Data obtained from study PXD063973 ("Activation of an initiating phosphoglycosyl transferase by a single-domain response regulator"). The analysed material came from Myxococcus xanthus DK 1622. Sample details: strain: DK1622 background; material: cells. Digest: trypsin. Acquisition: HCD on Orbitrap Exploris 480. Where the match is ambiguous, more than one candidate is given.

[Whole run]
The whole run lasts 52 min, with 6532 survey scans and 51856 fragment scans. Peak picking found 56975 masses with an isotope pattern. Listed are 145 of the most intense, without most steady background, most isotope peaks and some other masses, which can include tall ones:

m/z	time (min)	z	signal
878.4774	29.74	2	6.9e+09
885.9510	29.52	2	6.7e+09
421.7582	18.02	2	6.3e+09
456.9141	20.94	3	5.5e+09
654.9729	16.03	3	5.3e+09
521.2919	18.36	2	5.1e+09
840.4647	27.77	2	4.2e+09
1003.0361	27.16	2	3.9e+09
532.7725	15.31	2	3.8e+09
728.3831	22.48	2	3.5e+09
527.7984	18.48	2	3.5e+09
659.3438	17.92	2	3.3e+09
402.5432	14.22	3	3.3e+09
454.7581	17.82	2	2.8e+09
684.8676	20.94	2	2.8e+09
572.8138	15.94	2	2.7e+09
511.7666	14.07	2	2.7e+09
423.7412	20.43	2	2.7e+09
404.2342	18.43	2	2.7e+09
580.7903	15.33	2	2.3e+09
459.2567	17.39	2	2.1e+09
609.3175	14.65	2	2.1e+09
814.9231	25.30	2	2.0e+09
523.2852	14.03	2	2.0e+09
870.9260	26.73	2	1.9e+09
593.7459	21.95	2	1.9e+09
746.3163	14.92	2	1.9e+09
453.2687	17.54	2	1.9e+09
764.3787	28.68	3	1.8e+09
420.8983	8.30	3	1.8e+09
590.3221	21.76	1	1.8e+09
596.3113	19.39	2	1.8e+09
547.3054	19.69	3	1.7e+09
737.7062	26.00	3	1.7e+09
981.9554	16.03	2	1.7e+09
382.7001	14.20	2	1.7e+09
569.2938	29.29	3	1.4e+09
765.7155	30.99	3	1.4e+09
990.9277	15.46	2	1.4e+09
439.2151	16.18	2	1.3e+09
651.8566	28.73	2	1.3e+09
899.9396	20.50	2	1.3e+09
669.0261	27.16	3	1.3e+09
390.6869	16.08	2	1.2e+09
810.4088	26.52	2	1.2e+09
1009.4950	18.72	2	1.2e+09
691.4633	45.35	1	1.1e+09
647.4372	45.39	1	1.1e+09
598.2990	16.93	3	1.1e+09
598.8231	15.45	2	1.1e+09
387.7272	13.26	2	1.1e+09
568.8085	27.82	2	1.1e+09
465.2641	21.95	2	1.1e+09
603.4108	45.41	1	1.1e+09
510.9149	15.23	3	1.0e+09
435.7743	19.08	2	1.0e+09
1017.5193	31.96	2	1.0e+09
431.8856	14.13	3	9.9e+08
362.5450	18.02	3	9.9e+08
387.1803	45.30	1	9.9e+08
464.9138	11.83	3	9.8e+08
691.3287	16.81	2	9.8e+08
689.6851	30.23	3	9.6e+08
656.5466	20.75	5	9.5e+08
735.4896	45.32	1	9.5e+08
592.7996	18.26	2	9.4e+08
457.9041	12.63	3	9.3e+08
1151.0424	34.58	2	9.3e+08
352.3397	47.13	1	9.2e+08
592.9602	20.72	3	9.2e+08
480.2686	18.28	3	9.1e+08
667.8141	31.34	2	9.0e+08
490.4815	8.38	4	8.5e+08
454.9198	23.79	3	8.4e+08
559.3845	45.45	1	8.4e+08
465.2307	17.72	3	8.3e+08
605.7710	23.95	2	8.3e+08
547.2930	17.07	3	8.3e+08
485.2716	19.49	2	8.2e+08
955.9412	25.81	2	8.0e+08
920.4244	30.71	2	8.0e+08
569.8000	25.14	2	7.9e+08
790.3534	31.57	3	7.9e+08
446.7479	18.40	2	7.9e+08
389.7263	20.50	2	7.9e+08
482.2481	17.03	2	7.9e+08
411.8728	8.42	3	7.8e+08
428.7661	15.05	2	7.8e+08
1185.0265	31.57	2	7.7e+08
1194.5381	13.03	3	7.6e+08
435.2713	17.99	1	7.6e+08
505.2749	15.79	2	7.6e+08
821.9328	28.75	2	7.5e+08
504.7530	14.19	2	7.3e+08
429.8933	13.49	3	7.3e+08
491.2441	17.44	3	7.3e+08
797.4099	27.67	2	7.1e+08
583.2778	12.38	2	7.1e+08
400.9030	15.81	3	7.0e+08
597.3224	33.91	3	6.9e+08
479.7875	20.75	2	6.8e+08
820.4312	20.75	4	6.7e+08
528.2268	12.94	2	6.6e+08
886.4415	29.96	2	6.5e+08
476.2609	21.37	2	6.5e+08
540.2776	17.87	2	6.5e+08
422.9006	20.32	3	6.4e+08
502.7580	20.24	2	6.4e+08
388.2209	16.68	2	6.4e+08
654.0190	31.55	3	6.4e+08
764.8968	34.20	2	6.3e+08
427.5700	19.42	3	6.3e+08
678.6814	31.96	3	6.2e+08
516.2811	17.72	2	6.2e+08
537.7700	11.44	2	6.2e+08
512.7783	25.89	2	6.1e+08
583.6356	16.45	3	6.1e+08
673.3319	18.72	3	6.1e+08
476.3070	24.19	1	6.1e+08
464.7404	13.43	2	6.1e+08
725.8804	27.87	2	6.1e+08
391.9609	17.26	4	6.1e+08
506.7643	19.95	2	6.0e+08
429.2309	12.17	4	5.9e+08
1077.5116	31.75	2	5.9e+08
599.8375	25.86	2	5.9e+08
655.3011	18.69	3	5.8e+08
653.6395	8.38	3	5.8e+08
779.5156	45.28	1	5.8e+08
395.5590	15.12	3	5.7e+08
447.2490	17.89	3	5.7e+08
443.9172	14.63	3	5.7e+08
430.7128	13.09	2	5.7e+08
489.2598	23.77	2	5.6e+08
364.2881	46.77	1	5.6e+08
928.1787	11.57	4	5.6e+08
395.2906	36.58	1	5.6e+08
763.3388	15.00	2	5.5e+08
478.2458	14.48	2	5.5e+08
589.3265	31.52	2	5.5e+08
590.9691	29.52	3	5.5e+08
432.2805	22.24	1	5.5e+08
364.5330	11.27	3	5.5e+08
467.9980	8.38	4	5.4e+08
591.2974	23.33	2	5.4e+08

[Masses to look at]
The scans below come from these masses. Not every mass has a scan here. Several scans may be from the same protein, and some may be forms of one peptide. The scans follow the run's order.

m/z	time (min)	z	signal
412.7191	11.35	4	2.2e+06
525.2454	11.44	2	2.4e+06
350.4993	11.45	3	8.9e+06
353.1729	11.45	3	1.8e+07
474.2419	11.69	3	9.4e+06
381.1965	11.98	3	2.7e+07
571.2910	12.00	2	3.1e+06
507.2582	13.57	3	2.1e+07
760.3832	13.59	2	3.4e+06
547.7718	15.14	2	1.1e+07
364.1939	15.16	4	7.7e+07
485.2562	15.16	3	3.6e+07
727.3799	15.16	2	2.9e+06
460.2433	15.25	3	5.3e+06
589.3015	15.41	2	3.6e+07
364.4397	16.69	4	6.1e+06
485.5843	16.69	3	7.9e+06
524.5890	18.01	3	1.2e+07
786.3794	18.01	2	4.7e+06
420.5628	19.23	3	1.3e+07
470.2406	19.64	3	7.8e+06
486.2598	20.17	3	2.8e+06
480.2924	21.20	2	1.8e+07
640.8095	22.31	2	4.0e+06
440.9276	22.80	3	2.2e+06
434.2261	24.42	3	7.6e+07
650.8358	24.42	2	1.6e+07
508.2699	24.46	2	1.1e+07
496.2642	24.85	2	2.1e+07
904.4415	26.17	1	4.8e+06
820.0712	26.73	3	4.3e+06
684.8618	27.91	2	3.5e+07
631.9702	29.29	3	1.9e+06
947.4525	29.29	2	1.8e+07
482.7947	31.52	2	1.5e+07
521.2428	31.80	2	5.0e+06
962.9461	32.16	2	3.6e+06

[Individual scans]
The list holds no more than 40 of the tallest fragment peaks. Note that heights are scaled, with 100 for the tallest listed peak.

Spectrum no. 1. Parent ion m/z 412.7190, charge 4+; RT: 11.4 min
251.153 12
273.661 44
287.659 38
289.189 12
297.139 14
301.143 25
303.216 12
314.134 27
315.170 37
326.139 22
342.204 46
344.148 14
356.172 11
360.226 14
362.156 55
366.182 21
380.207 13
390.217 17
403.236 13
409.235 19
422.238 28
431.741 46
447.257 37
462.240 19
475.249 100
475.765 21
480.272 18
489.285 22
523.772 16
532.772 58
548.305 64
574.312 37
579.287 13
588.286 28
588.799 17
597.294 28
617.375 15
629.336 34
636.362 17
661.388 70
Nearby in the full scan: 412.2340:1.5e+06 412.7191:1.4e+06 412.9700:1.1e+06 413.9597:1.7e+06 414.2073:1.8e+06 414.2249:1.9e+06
Assigned peaks:
mz,ion
303.22,y2
315.17,int KAD
342.20,b3
403.24,y7²⁺
431.74,y8²⁺
489.29,y4
523.77,y10-H2O²⁺
532.77,y10²⁺
588.29,y11-H2O²⁺
597.29,y11²⁺
617.38,y5
Candidate: LEVIEDSGSTKADRK (prob. 0.99)
Probable co-eluting peptide: HSHLVLTSAAAK (3+, m/z 412.24): y3 289.19, y4 360.23, b3 362.16, y5 447.26, y6 548.31, b5 574.31, y7 661.39

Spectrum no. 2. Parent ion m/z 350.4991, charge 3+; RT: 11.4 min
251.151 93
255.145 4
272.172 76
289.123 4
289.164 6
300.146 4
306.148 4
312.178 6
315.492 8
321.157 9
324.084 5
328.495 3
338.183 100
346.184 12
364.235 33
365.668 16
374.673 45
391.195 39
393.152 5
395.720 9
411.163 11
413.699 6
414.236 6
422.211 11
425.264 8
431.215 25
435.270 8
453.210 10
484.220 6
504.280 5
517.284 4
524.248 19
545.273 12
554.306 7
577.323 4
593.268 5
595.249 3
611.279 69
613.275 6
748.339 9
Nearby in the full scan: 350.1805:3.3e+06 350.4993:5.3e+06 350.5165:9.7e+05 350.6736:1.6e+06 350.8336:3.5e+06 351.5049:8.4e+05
Assigned peaks:
mz,ion
251.15,int LH
321.16,y2-NH3
338.18,y2
365.67,y6-H2O²⁺
374.67,y6²⁺
411.16,int HSAD
422.21,y7-H2O²⁺
431.22,y7²⁺
453.21,y3
524.25,y4
593.27,y5-H2O
611.28,y5
748.34,y6
Candidate: GMLHSADYR (prob. 0.99)

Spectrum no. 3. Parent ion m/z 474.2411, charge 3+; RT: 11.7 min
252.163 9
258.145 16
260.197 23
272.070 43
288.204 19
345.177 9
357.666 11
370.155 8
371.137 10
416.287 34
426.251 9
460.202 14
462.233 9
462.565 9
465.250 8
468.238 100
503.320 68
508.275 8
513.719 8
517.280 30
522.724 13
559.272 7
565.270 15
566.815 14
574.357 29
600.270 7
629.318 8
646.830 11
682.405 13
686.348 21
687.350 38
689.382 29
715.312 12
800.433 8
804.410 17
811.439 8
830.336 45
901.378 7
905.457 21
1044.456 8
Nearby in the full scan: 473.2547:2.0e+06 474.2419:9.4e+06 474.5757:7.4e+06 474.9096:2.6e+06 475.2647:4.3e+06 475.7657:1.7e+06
Assigned peaks:
mz,ion
252.16,y5²⁺
258.15,int SGI
272.07,b2-NH3
345.18,int KTD
357.67,b6-H2O²⁺
370.16,b3-H2O
371.14,b3-NH3
416.29,y4
460.20,int KTDD
468.24,precursor-H2O³⁺
503.32,y5
508.28,y10-H2O²⁺
517.28,y10²⁺
522.72,b10-H2O²⁺
566.82,y11²⁺
574.36,y6
646.83,y12²⁺
689.38,y7
715.31,b6-NH3
804.41,y8
830.34,b7-NH3
901.38,b8-NH3
905.46,y9
Candidate: QC(cam)VKTDDASGIVK (prob. 0.99)

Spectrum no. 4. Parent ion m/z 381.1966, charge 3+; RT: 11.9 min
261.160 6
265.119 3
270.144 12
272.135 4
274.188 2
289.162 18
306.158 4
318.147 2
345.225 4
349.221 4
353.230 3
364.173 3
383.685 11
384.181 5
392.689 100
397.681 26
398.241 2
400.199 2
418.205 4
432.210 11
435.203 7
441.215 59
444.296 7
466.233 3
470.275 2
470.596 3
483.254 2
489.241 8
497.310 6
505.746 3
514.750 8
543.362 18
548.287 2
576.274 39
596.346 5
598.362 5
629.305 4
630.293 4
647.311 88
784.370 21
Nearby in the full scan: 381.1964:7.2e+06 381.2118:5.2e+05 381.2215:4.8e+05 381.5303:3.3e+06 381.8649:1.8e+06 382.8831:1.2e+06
Assigned peaks:
mz,ion
261.16,b2
272.14,y2-NH3
289.16,y2
306.16,int PHA
383.69,y7-H2O²⁺
392.69,y7²⁺
418.21,y3
432.21,y8-H2O²⁺
441.22,y8²⁺
489.24,y4
505.75,y9-H2O²⁺
514.75,y9²⁺
576.27,y5
629.31,y6-H2O
647.31,y6
784.37,y7
Candidate: LFPHASAENR (prob. 0.99)

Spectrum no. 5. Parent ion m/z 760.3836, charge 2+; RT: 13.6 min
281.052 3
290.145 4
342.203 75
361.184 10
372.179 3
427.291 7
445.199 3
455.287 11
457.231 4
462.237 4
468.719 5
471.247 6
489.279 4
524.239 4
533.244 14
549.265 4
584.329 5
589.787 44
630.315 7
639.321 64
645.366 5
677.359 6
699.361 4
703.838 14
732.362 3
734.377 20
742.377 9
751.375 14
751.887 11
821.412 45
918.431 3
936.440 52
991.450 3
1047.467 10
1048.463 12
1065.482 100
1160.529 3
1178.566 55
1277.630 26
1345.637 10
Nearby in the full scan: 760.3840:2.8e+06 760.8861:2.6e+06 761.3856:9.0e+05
Compared with scan 1, the neutral mass is about 128.09 Da lighter. The peaks in common include scan 1's b3. Shifted by that mass, divided by the ion's charge: that scan's y4 to 361.18 (y3 here), y5 to 489.28 (y4 here), y10²⁺ to 468.72 (y9²⁺ here), y11²⁺ to 533.24 (y10²⁺ here).
Assigned peaks:
mz,ion
290.15,y2
342.20,b3
361.18,y3
427.29,a4
455.29,b4
457.23,int VIED
468.72,y9²⁺
471.25,int EVIE
489.28,y4
524.24,y10-H2O²⁺
533.24,y10²⁺
584.33,b5
589.79,y11²⁺
630.32,y12-H2O²⁺
639.32,y12²⁺
677.36,y6
699.36,b6
703.84,y13²⁺
734.38,y7
751.38,precursor-H2O²⁺
821.41,y8
918.43,y9-H2O
936.44,y9
1047.47,y10-H2O
1048.46,y10-NH3
1065.48,y10
1178.57,y11
1277.63,y12
Candidate: LEVIEDSGSTKADR (prob. 0.99)

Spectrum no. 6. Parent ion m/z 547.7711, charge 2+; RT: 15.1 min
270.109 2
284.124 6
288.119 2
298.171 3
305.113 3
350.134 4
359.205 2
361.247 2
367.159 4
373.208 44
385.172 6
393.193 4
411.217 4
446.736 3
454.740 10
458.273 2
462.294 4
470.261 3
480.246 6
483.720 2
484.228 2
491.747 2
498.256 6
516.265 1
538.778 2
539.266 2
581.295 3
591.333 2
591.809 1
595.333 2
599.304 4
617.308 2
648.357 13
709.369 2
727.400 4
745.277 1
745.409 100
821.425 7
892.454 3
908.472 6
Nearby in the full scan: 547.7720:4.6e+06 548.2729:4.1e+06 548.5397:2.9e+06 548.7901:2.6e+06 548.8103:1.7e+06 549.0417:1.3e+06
Assigned peaks:
mz,ion
270.11,int GET-H2O
284.12,int PGE
288.12,int GET
350.13,b3
361.25,y3
373.21,y7²⁺
385.17,int PGET
454.74,y8²⁺
462.29,y4
498.26,int PGETI
591.33,y5
599.30,int PGETIT
648.36,y6
727.40,y7-H2O
745.41,y7
908.47,y8
Candidate: DAYPGETITK (prob. 0.99)

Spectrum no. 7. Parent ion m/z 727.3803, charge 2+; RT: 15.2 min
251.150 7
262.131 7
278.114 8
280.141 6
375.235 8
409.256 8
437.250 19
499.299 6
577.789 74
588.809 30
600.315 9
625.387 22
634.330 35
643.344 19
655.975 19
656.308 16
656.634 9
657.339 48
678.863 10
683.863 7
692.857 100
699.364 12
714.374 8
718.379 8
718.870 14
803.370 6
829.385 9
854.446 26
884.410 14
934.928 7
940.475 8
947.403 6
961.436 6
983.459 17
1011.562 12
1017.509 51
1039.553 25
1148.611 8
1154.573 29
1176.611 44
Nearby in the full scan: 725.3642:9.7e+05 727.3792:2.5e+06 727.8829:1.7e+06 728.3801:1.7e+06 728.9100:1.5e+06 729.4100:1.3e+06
Assigned peaks:
mz,ion
251.15,int IH
278.11,int YN
375.24,y3
409.26,a4
437.25,b4
577.79,y9²⁺
600.32,b5
634.33,y10²⁺
683.86,y11²⁺
718.38,precursor-H2O²⁺
718.87,precursor-NH3²⁺
829.39,b7
854.45,y7
1017.51,y8
1154.57,y9
Candidate: SVIHYNDHITVR (prob. 0.99)

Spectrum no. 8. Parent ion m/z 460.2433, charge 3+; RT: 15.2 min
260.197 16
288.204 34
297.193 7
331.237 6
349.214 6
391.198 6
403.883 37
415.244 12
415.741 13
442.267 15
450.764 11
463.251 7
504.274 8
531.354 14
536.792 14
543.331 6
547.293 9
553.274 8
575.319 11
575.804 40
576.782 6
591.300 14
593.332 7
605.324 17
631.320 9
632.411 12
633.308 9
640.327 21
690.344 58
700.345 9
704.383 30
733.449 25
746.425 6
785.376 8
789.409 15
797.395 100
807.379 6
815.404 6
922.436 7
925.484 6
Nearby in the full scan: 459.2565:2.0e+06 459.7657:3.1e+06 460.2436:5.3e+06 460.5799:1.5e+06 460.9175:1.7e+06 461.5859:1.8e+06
Assigned peaks:
mz,ion
297.19,int PAK
463.25,y8²⁺
547.29,y10²⁺
553.27,y5
575.80,y11²⁺
631.32,y12-H2O²⁺
640.33,y12²⁺
700.35,y6
797.40,y7
925.48,y8
Candidate: VEGPAKPFGASYR (prob. 0.99)

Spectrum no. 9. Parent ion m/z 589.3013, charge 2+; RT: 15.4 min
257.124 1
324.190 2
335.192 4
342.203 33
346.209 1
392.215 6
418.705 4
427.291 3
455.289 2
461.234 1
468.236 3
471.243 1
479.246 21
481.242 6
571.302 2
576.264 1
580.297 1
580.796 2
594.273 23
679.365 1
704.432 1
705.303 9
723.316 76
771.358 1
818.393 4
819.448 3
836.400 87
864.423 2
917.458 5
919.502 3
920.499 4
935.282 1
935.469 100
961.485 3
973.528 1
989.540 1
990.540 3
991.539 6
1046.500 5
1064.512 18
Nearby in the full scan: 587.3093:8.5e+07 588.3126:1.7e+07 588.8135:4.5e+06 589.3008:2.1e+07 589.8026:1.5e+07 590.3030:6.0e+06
Compared with scan 5, this peptide measures about 342.16 Da lighter. Recurring here: scan 5's b3 and b4. Shifted by that mass: scan 5's y6 to 335.19 (y3 here), y7 to 392.22 (y4 here), y8 to 479.25 (y5 here), y9 to 594.27 (y6 here), y10 to 723.32 (y7 here).
Assigned peaks:
mz,ion
324.19,b3-H2O
335.19,y3
342.20,b3
392.22,y4
418.71,y8²⁺
427.29,a4
455.29,b4
461.23,y5-H2O
468.24,y9²⁺
471.24,int EVIE
479.25,y5
576.26,y6-H2O
580.30,precursor-H2O²⁺
580.80,precursor-H2O²⁺ M+1
594.27,y6
705.30,y7-H2O
723.32,y7
818.39,y8-H2O
836.40,y8
917.46,y9-H2O
935.47,y9
1046.50,y10-H2O
1064.51,y10
Candidate: LEVIEDSGSTK (prob. 0.99)

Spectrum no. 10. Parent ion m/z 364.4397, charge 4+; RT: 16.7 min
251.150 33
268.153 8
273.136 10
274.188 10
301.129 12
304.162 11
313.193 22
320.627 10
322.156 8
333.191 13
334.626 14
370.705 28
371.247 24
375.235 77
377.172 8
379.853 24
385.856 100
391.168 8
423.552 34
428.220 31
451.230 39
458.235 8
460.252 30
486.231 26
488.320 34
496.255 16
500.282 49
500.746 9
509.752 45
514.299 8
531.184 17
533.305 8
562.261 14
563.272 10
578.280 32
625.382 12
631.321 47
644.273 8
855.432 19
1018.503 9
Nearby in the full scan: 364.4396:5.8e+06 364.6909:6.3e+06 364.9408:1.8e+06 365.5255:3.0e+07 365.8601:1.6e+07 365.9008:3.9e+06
Relative to scan 7, this peptide measures about 0.98 Da heavier. Shared peaks include scan 7's y3. Moved by the same mass, divided by the ion's charge: scan 7's y7 to 855.43, y8 to 1018.50, y9²⁺ to 578.28.
Assigned peaks:
mz,ion
251.15,int IH
273.14,int HY-CO
274.19,y2
301.13,int HY
313.19,y5²⁺
370.71,y6²⁺
375.24,y3
385.86,y9³⁺
423.55,y10³⁺
428.22,y7²⁺
488.32,y4
500.75,y8-H2O²⁺
509.75,y8²⁺
531.18,int HYN(deam)D
578.28,y9²⁺
625.38,y5
855.43,y7
1018.50,y8
Candidate: SVIHYN(deam)DHITVR (prob. 0.99)

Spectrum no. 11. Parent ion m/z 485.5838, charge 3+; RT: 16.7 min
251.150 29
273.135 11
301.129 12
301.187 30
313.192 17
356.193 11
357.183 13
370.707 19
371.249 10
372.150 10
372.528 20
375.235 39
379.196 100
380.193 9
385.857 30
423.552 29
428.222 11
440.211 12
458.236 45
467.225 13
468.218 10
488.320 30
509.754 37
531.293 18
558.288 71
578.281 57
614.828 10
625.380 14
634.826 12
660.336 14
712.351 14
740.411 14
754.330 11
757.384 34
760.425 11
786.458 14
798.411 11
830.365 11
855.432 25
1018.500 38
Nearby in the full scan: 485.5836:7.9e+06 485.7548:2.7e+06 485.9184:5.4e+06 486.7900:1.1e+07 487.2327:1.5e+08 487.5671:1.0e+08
Same neutral mass as scan 10, at another charge and at about the same time. The peaks in common include that scan's y6²⁺, y7, y7²⁺, y8, y8²⁺, y9²⁺, y9³⁺ and y10³⁺.
Assigned peaks:
mz,ion
313.19,y5²⁺
370.71,y6²⁺
375.24,y3
385.86,y9³⁺
423.55,y10³⁺
428.22,y7²⁺
467.23,int DHIT
488.32,y4
509.75,y8²⁺
578.28,y9²⁺
625.38,y5
634.83,y10²⁺
740.41,y6
830.37,b7
855.43,y7
1018.50,y8
Candidate: SVIHYN(deam)DHITVR (prob. 0.99)

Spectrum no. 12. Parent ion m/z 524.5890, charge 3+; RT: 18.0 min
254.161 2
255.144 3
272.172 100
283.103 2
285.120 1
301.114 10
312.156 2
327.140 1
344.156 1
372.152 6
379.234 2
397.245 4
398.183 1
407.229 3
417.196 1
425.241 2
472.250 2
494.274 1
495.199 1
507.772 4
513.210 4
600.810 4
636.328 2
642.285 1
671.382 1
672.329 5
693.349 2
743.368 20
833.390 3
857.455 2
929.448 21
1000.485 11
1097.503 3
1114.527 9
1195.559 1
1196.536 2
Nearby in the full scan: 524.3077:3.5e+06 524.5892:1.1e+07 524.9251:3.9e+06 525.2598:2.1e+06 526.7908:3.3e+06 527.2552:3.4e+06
Assigned peaks:
mz,ion
254.16,y2-H2O
255.14,y2-NH3
272.17,y2
283.10,b3-H2O
301.11,b3
344.16,a4
372.15,b4
472.25,y8²⁺
507.77,y9²⁺
600.81,y10²⁺
636.33,y11²⁺
642.29,b12-NH3²⁺
693.35,y12²⁺
Candidate: DANAWAAETVRDPR (prob. 0.90)

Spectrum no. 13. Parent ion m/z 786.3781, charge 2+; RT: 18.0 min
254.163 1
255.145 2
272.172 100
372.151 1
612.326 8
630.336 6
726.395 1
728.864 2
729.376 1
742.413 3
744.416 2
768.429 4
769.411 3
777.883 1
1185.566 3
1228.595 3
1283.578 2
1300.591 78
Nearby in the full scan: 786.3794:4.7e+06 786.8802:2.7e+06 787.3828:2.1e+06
Assigned peaks:
mz,ion
254.16,y2-H2O
255.15,y2-NH3
272.17,y2
372.15,b4
726.40,y6-NH3
728.86,y13²⁺
1185.57,b11
1300.59,b12
Candidate: DANAWAAETVRDPR (prob. 0.90)

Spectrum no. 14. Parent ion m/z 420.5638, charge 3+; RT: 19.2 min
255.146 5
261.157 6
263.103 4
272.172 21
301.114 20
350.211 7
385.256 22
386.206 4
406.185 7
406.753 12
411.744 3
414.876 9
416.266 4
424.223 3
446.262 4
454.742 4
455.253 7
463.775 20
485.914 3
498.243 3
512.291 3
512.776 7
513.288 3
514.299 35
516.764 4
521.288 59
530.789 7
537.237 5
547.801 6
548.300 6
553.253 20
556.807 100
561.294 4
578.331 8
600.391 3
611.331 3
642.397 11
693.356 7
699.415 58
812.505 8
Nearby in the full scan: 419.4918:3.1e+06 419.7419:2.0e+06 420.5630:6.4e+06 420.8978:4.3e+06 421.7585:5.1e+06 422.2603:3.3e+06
Assigned peaks:
mz,ion
255.15,y2-NH3
272.17,y2
301.11,int ADN
350.21,y6²⁺
385.26,y3
406.75,y7²⁺
463.78,y8²⁺
512.78,y9-NH3²⁺
514.30,y4
521.29,y9²⁺
547.80,y10-H2O²⁺
548.30,y10-H2O²⁺ M+1
556.81,y10²⁺
642.40,y5
699.42,y6
812.51,y7
Candidate: FADNLGKELPR (prob. 0.99)

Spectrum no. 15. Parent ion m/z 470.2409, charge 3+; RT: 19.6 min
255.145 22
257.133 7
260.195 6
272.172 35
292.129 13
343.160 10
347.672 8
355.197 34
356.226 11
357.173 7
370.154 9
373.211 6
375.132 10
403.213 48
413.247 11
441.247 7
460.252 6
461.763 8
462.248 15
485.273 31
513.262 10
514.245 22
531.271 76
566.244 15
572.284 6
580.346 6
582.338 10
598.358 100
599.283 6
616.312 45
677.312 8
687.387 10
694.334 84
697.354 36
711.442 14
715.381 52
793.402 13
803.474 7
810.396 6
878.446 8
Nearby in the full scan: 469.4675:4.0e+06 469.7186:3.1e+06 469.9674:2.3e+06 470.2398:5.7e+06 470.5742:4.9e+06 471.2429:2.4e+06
Assigned peaks:
mz,ion
255.15,y2-NH3
272.17,y2
292.13,int YQ
347.67,y5²⁺
356.23,b3
375.13,int NEM
403.21,y3
485.27,b4
513.26,y4-H2O
514.25,y4-NH3
531.27,y4
599.28,b5-NH3
616.31,b5
677.31,y5-NH3
687.39,a6
694.33,y5
715.38,b6
793.40,y6
878.45,b7
Candidate: KLNEMVYQMPR (prob. 0.99)

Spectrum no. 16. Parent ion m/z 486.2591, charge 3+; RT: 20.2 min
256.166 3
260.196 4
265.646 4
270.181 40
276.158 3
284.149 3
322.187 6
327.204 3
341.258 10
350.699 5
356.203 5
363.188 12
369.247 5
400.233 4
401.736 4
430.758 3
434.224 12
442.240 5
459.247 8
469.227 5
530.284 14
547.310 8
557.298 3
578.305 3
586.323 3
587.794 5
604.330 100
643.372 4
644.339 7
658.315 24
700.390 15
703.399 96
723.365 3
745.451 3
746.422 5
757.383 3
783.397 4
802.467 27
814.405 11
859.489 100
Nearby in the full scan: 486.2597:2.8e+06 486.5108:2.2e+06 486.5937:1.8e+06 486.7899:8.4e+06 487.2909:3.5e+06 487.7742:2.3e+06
Assigned peaks:
mz,ion
265.65,y4²⁺
322.19,y2
350.70,y6²⁺
400.23,y7²⁺
434.22,y12³⁺
442.24,b4
459.25,y3
530.28,y4
643.37,y5
658.32,b6
700.39,y6
757.38,b7
814.41,b8
Candidate: RDGITDVGLAHFR (prob. 0.99)

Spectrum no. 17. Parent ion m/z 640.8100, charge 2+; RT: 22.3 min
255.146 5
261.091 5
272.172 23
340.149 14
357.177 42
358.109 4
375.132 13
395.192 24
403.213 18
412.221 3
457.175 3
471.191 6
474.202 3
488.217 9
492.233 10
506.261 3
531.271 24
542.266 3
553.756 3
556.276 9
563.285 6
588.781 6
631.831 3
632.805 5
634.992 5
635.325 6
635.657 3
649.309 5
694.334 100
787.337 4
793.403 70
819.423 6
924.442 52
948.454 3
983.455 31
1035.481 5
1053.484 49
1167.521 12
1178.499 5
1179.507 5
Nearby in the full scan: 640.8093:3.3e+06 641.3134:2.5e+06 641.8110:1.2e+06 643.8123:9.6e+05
Against scan 15, the neutral mass is about 128.10 Da lighter. Shared peaks include that scan's y2, y3, y4, y5 and y6. Shifted by that mass: that scan's b4 to 357.18 (b3 here), b5 to 488.22 (b4 here).
Assigned peaks:
mz,ion
255.15,y2-NH3
261.09,int EM
272.17,y2
340.15,b3-NH3
357.18,b3
375.13,int NEM
403.21,y3
471.19,b4-NH3
474.20,int NEMV
488.22,b4
531.27,y4
694.33,y5
793.40,y6
924.44,y7
1035.48,y8-H2O
1053.48,y8
1167.52,y9
Candidate: LNEMVYQMPR (prob. 0.99)

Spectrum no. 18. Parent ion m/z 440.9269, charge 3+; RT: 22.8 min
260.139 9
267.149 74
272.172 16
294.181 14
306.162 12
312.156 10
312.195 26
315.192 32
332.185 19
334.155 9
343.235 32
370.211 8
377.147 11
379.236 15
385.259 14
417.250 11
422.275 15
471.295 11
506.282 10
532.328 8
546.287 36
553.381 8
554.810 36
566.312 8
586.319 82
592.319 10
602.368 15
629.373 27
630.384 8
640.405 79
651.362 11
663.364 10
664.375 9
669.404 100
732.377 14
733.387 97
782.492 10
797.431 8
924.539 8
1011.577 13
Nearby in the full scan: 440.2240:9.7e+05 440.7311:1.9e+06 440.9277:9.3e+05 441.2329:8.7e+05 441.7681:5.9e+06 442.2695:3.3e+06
Assigned peaks:
mz,ion
370.21,y9³⁺
379.24,b4-H2O
506.28,y8²⁺
554.81,y9²⁺
630.38,y5-H2O
924.54,y7
1011.58,y8
Candidate: IVPSIYRPFTK (prob. 0.75)

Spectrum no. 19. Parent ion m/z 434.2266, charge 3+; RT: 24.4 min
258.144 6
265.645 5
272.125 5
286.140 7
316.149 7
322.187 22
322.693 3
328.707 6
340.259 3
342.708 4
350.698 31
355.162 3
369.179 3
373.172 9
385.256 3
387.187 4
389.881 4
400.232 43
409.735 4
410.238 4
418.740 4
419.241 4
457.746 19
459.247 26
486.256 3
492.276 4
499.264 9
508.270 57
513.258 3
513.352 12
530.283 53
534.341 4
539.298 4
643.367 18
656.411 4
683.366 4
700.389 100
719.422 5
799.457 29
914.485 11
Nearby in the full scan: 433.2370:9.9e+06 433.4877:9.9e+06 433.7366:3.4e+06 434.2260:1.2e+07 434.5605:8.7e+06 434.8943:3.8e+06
Relative to scan 16, this peptide measures about 156.10 Da lighter. The peaks in common include that scan's y2, y3, y4, y4²⁺, y5, y6, y6²⁺ and y7²⁺. Moved by the same mass: scan 16's b4 to 286.14 (b3 here).
Assigned peaks:
mz,ion
258.14,a3
265.65,y4²⁺
272.13,int DVG
286.14,b3
316.15,int TDV
322.19,y2
350.70,y6²⁺
369.18,b4-H2O
373.17,int TDVG
387.19,b4
400.23,y7²⁺
457.75,y8²⁺
459.25,y3
499.26,y9-H2O²⁺
508.27,y9²⁺
513.26,y4-NH3
530.28,y4
643.37,y5
683.37,y6-NH3
700.39,y6
799.46,y7
914.49,y8
Candidate: DGITDVGLAHFR (prob. 0.99)

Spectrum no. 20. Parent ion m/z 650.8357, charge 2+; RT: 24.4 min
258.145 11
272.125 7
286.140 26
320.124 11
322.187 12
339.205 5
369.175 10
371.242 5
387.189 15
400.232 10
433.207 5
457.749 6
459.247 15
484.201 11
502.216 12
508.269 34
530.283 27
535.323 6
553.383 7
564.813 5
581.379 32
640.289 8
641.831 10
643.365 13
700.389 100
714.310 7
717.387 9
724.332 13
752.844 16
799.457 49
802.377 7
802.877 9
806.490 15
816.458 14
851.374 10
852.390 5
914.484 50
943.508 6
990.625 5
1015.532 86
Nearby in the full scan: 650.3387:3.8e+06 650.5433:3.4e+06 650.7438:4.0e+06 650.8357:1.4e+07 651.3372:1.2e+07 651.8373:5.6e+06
The same neutral mass as scan 19, at another charge and at about the same time. The peaks in common include that scan's y4, y5, y6, y7, y7²⁺, y8, y8²⁺ and y9²⁺.
Assigned peaks:
mz,ion
258.15,a3
272.13,int DVG
286.14,b3
322.19,y2
369.18,b4-H2O
387.19,b4
400.23,y7²⁺
457.75,y8²⁺
459.25,y3
484.20,b5-H2O
502.22,b5
508.27,y9²⁺
530.28,y4
564.81,y10²⁺
640.29,b7-H2O
641.83,precursor-H2O²⁺
643.37,y5
700.39,y6
799.46,y7
914.48,y8
1015.53,y9
Candidate: DGITDVGLAHFR (prob. 0.99)
Probable co-eluting peptide: RLTPLPQLAGPQTATVVGPAGEEIHTDEHGR (5+, m/z 650.34): b3 371.24, b5 581.38, b7 806.49, y7 851.37

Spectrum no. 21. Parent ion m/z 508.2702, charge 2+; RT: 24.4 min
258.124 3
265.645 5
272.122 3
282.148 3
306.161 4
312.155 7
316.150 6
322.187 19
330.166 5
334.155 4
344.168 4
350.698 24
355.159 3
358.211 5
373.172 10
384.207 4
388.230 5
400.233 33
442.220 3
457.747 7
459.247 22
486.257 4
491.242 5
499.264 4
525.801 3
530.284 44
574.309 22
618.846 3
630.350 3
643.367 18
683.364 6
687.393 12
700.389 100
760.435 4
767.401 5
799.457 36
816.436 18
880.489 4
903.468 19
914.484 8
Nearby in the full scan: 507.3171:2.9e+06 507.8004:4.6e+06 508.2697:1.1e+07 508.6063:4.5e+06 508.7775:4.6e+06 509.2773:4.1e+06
Compared with scan 20, the neutral mass is about 285.13 Da lighter. The peaks in common include that scan's y3, y4, y5, y6, y7, y7²⁺, y8 and y8²⁺.
Assigned peaks:
mz,ion
265.65,y4²⁺
272.12,int DVG
316.15,b3
322.19,y2
350.70,y6²⁺
355.16,b4-H2O
373.17,b4
400.23,y7²⁺
442.22,y3-NH3
457.75,y8²⁺
459.25,y3
486.26,b5
499.26,precursor-H2O²⁺
530.28,y4
643.37,y5
683.36,y6-NH3
700.39,y6
799.46,y7
914.48,y8
Candidate: TDVGLAHFR (prob. 0.99)

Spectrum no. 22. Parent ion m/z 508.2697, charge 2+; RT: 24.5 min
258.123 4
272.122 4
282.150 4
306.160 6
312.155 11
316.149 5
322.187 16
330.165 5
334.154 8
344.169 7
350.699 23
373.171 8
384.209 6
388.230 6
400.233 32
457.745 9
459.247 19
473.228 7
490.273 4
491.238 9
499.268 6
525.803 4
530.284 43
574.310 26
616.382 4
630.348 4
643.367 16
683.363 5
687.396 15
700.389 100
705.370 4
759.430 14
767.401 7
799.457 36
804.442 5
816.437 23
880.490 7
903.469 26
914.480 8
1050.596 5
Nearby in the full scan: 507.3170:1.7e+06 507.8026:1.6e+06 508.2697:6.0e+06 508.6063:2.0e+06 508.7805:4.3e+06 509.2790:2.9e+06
Same precursor as scan 21 and at about the same time. The peaks in common include scan 21's y4, y5, y6, y6²⁺, y7, y7²⁺, y8 and y8²⁺.
Assigned peaks:
mz,ion
272.12,int DVG
316.15,b3
322.19,y2
350.70,y6²⁺
373.17,b4
400.23,y7²⁺
457.75,y8²⁺
459.25,y3
499.27,precursor-H2O²⁺
530.28,y4
643.37,y5
683.36,y6-NH3
700.39,y6
799.46,y7
914.48,y8
Candidate: TDVGLAHFR (prob. 0.99)

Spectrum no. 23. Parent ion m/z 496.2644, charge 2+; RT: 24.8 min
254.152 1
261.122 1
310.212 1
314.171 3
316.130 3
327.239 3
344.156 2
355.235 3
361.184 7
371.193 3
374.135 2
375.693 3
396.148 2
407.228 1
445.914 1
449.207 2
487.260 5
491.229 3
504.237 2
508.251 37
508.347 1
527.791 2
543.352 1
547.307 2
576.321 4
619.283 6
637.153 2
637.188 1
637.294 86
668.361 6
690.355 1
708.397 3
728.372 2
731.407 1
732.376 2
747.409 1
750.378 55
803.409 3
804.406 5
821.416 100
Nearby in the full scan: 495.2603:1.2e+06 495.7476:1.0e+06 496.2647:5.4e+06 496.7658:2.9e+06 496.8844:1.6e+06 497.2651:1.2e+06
Assigned peaks:
mz,ion
314.17,int ALE
327.24,a4
344.16,y3-NH3
355.24,b4
361.18,y3
375.69,y6²⁺
487.26,precursor-H2O²⁺
491.23,y4-NH3
508.25,y4
619.28,y5-H2O
637.29,y5
750.38,y6
803.41,y7-H2O
821.42,y7
Candidate: GIALEFDAR (prob. 0.99)

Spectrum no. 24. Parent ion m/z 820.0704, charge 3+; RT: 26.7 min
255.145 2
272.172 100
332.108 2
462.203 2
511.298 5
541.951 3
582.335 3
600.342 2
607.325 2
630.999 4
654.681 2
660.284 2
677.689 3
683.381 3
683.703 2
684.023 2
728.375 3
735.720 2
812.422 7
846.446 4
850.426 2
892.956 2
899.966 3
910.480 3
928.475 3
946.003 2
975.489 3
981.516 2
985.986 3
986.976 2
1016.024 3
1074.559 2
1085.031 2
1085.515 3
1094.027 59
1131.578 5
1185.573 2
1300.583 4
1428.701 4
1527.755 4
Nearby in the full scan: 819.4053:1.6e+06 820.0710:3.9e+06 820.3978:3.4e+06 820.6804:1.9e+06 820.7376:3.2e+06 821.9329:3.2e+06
Assigned peaks:
mz,ion
255.15,y2-NH3
272.17,y2
332.11,b3
660.28,b7
850.43,y15²⁺
899.97,y16²⁺
1085.03,b21-H2O²⁺
1085.52,b21-NH3²⁺
1094.03,b21²⁺
Candidate: TDDASGIVKDANAWAAETVRDPR (prob. 0.60)

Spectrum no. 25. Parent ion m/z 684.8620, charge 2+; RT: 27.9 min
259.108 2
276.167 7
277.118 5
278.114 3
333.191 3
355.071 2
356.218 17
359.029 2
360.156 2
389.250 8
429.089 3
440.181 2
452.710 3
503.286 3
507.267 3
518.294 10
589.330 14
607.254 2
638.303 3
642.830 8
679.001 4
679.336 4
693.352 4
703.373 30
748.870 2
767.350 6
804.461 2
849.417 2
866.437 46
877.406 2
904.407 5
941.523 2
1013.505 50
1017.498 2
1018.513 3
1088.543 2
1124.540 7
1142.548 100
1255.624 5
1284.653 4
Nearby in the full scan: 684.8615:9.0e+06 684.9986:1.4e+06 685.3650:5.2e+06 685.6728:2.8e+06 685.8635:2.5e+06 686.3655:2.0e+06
Assigned peaks:
mz,ion
259.11,int EF-H2O
276.17,y2
277.12,int EF
278.11,int YN
356.22,b3
389.25,y3
440.18,int EFY
503.29,b4
518.29,y4
589.33,y5
703.37,y6
849.42,y7-NH3
866.44,y7
1013.51,y8
1124.54,y9-H2O
1142.55,y9
1255.62,y10
Candidate: LIEFYNAELTR (prob. 0.99)
Probable co-eluting peptide: QFTYQTPVALHEMAGGFR (3+, m/z 685.00): y5 507.27, y7 767.35, y8 904.41, y9 1017.50, y12 1284.65

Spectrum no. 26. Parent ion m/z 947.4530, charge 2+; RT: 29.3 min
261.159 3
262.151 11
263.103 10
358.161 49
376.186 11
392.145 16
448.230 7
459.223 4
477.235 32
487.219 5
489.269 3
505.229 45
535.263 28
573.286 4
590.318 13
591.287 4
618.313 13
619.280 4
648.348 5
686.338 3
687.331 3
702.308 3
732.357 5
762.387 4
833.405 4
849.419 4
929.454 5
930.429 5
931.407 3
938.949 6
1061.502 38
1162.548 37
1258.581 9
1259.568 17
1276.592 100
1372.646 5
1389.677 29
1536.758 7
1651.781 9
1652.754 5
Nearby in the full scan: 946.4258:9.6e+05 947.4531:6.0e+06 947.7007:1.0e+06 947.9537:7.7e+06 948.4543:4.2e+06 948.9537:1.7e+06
Assigned peaks:
mz,ion
261.16,int FI
262.15,y2
263.10,int DF
358.16,b3
376.19,int DFI
392.15,int EDF
448.23,y3
477.24,a4
487.22,b4-H2O
505.23,b4
535.26,y4
590.32,a5
618.31,b5
648.35,y5
686.34,y12-H2O²⁺
732.36,b6
762.39,y6
833.41,b7
849.42,y7
929.45,y8-NH3
930.43,b8-H2O
931.41,b8-NH3
1061.50,y9
1162.55,y10
1258.58,y11-H2O
1259.57,y11-NH3
1276.59,y11
1372.65,y12-NH3
1389.68,y12
1651.78,y14
Candidate: IEDFINTDPSNISWSR (prob. 0.99)

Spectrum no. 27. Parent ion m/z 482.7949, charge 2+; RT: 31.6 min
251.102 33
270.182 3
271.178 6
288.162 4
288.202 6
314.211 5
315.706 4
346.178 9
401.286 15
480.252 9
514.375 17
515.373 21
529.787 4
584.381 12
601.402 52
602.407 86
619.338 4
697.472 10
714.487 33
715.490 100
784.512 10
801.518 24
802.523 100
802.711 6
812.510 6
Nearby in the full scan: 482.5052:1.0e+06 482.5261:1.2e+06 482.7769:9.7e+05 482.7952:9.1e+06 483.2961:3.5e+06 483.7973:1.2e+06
Assigned peaks:
mz,ion
251.10,b2
271.18,y2-NH3
288.20,y2
346.18,b3-H2O
401.29,y3
514.38,y4
584.38,y5-NH3
601.40,y5
714.49,y6
801.52,y7
Candidate: YSLSLLLR (prob. 0.99)

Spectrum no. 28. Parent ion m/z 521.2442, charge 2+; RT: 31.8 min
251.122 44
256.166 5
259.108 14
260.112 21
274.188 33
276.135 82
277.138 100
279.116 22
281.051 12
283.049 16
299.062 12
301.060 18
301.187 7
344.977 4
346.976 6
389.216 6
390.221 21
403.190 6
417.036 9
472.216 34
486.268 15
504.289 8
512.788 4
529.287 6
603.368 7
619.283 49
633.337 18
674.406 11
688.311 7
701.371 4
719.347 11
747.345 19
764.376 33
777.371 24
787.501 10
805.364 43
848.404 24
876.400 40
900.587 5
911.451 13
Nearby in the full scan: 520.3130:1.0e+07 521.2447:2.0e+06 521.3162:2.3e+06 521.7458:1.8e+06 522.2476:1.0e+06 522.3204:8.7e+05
Assigned peaks:
mz,ion
403.19,b6²⁺
472.22,b4
619.28,b5
777.37,a6
805.36,b6
848.40,a7
876.40,b7
Candidate: RAEDFWAF (prob. 0.95)

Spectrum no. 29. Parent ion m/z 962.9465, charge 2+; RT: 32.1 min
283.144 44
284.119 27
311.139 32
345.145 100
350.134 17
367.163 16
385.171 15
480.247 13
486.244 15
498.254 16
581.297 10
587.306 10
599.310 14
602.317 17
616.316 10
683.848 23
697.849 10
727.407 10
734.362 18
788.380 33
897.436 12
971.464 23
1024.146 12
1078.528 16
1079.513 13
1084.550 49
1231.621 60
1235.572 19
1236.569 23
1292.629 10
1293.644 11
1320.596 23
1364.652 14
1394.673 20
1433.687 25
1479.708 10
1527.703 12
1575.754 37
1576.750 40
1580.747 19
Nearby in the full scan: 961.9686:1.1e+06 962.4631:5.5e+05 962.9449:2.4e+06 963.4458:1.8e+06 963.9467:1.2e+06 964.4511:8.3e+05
Relative to scan 6, this peptide measures about 830.35 Da heavier. Shared peaks include that scan's b3. Moved by the same mass, divided by the ion's charge: that scan's y4 to 1292.63 (y10 here), y7 to 1575.75 (y13 here), y7²⁺ to 788.38 (y13²⁺ here).
Assigned peaks:
mz,ion
345.15,y2
350.13,b3
385.17,int PGET
498.25,int PGETI
788.38,y13²⁺
1292.63,y10
1320.60,b12
1433.69,b13
1575.75,y13
1576.75,y13 M+1
1580.75,b14
Candidate: DAYPGETITKEDIFYY (prob. 0.85)

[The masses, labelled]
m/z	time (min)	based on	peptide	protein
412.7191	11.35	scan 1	LEVIEDSGSTKADRK	Restriction/modification enzyme (Q1DBB9)
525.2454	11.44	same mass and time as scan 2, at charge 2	GMLHSADYR	Restriction/modification enzyme (Q1DBB9)
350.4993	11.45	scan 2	GMLHSADYR	Restriction/modification enzyme (Q1DBB9)
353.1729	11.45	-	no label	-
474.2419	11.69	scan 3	QC(cam)VKTDDASGIVK	Restriction/modification enzyme (Q1DBB9)
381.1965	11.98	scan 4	LFPHASAENR	Restriction/modification enzyme (Q1DBB9)
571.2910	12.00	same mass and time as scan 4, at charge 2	LFPHASAENR	Restriction/modification enzyme (Q1DBB9)
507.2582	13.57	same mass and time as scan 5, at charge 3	LEVIEDSGSTKADR	Restriction/modification enzyme (Q1DBB9)
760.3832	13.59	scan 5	LEVIEDSGSTKADR	Restriction/modification enzyme (Q1DBB9)
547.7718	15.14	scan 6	DAYPGETITK	Restriction/modification enzyme (Q1DBB9)
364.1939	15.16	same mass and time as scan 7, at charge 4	SVIHYNDHITVR	Restriction/modification enzyme (Q1DBB9)
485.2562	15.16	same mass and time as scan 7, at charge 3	SVIHYNDHITVR	Restriction/modification enzyme (Q1DBB9)
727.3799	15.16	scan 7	SVIHYNDHITVR	Restriction/modification enzyme (Q1DBB9)
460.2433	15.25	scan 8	VEGPAKPFGASYR	Restriction/modification enzyme (Q1DBB9)
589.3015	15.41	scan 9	LEVIEDSGSTK	Restriction/modification enzyme (Q1DBB9)
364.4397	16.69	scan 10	SVIHYN(deam)DHITVR	Restriction/modification enzyme (Q1DBB9)
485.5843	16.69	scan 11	SVIHYN(deam)DHITVR	Restriction/modification enzyme (Q1DBB9)
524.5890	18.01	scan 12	DANAWAAETVRDPR	Restriction/modification enzyme (Q1DBB9)
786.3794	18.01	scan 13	DANAWAAETVRDPR	Restriction/modification enzyme (Q1DBB9)
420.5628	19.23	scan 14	FADNLGKELPR	Restriction/modification enzyme (Q1DBB9)
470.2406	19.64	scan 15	KLNEMVYQMPR	Restriction/modification enzyme (Q1DBB9)
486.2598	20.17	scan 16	RDGITDVGLAHFR	Restriction/modification enzyme (Q1DBB9)
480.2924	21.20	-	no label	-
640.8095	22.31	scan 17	LNEMVYQMPR	Restriction/modification enzyme (Q1DBB9)
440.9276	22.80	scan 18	IVPSIYRPFTK (uncertain)	Restriction/modification enzyme (Q1DBB9), if the peptide is right
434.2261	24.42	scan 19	DGITDVGLAHFR	Restriction/modification enzyme (Q1DBB9)
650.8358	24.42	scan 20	DGITDVGLAHFR	Restriction/modification enzyme (Q1DBB9)
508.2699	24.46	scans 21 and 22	TDVGLAHFR	Restriction/modification enzyme (Q1DBB9)
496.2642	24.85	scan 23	GIALEFDAR	Restriction/modification enzyme (Q1DBB9)
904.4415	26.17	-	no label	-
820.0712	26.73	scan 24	TDDASGIVKDANAWAAETVRDPR (uncertain)	Restriction/modification enzyme (Q1DBB9), if the peptide is right
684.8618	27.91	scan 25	LIEFYNAELTR	Restriction/modification enzyme (Q1DBB9)
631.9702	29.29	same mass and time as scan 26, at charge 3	IEDFINTDPSNISWSR	Restriction/modification enzyme (Q1DBB9)
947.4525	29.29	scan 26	IEDFINTDPSNISWSR	Restriction/modification enzyme (Q1DBB9)
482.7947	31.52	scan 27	YSLSLLLR	Restriction/modification enzyme (Q1DBB9)
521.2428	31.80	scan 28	RAEDFWAF	Restriction/modification enzyme (Q1DBB9)
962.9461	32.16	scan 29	DAYPGETITKEDIFYY	Restriction/modification enzyme (Q1DBB9)

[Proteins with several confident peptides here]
- Scans 1, 2, 3, 4, 5, 6, 7, 8, 9, 10, 11, 12, 13, 14, 15, 16, 17, 19, 20, 21, 22, 23, 25, 26, 27, 28 and 29: 22 peptides of Restriction/modification enzyme (MXAN_1808, Q1DBB9). These scans cover residues 1271-1281, 1298-1313, 1322-1330, 1350-1370, 1438-1466, 1469-1477, 1480-1490, 1496-1503, 1527-1539, 1552-1563, 1587-1621 and 1639-1653 of its 1656 residues. Scans 18 and 24 may belong here too.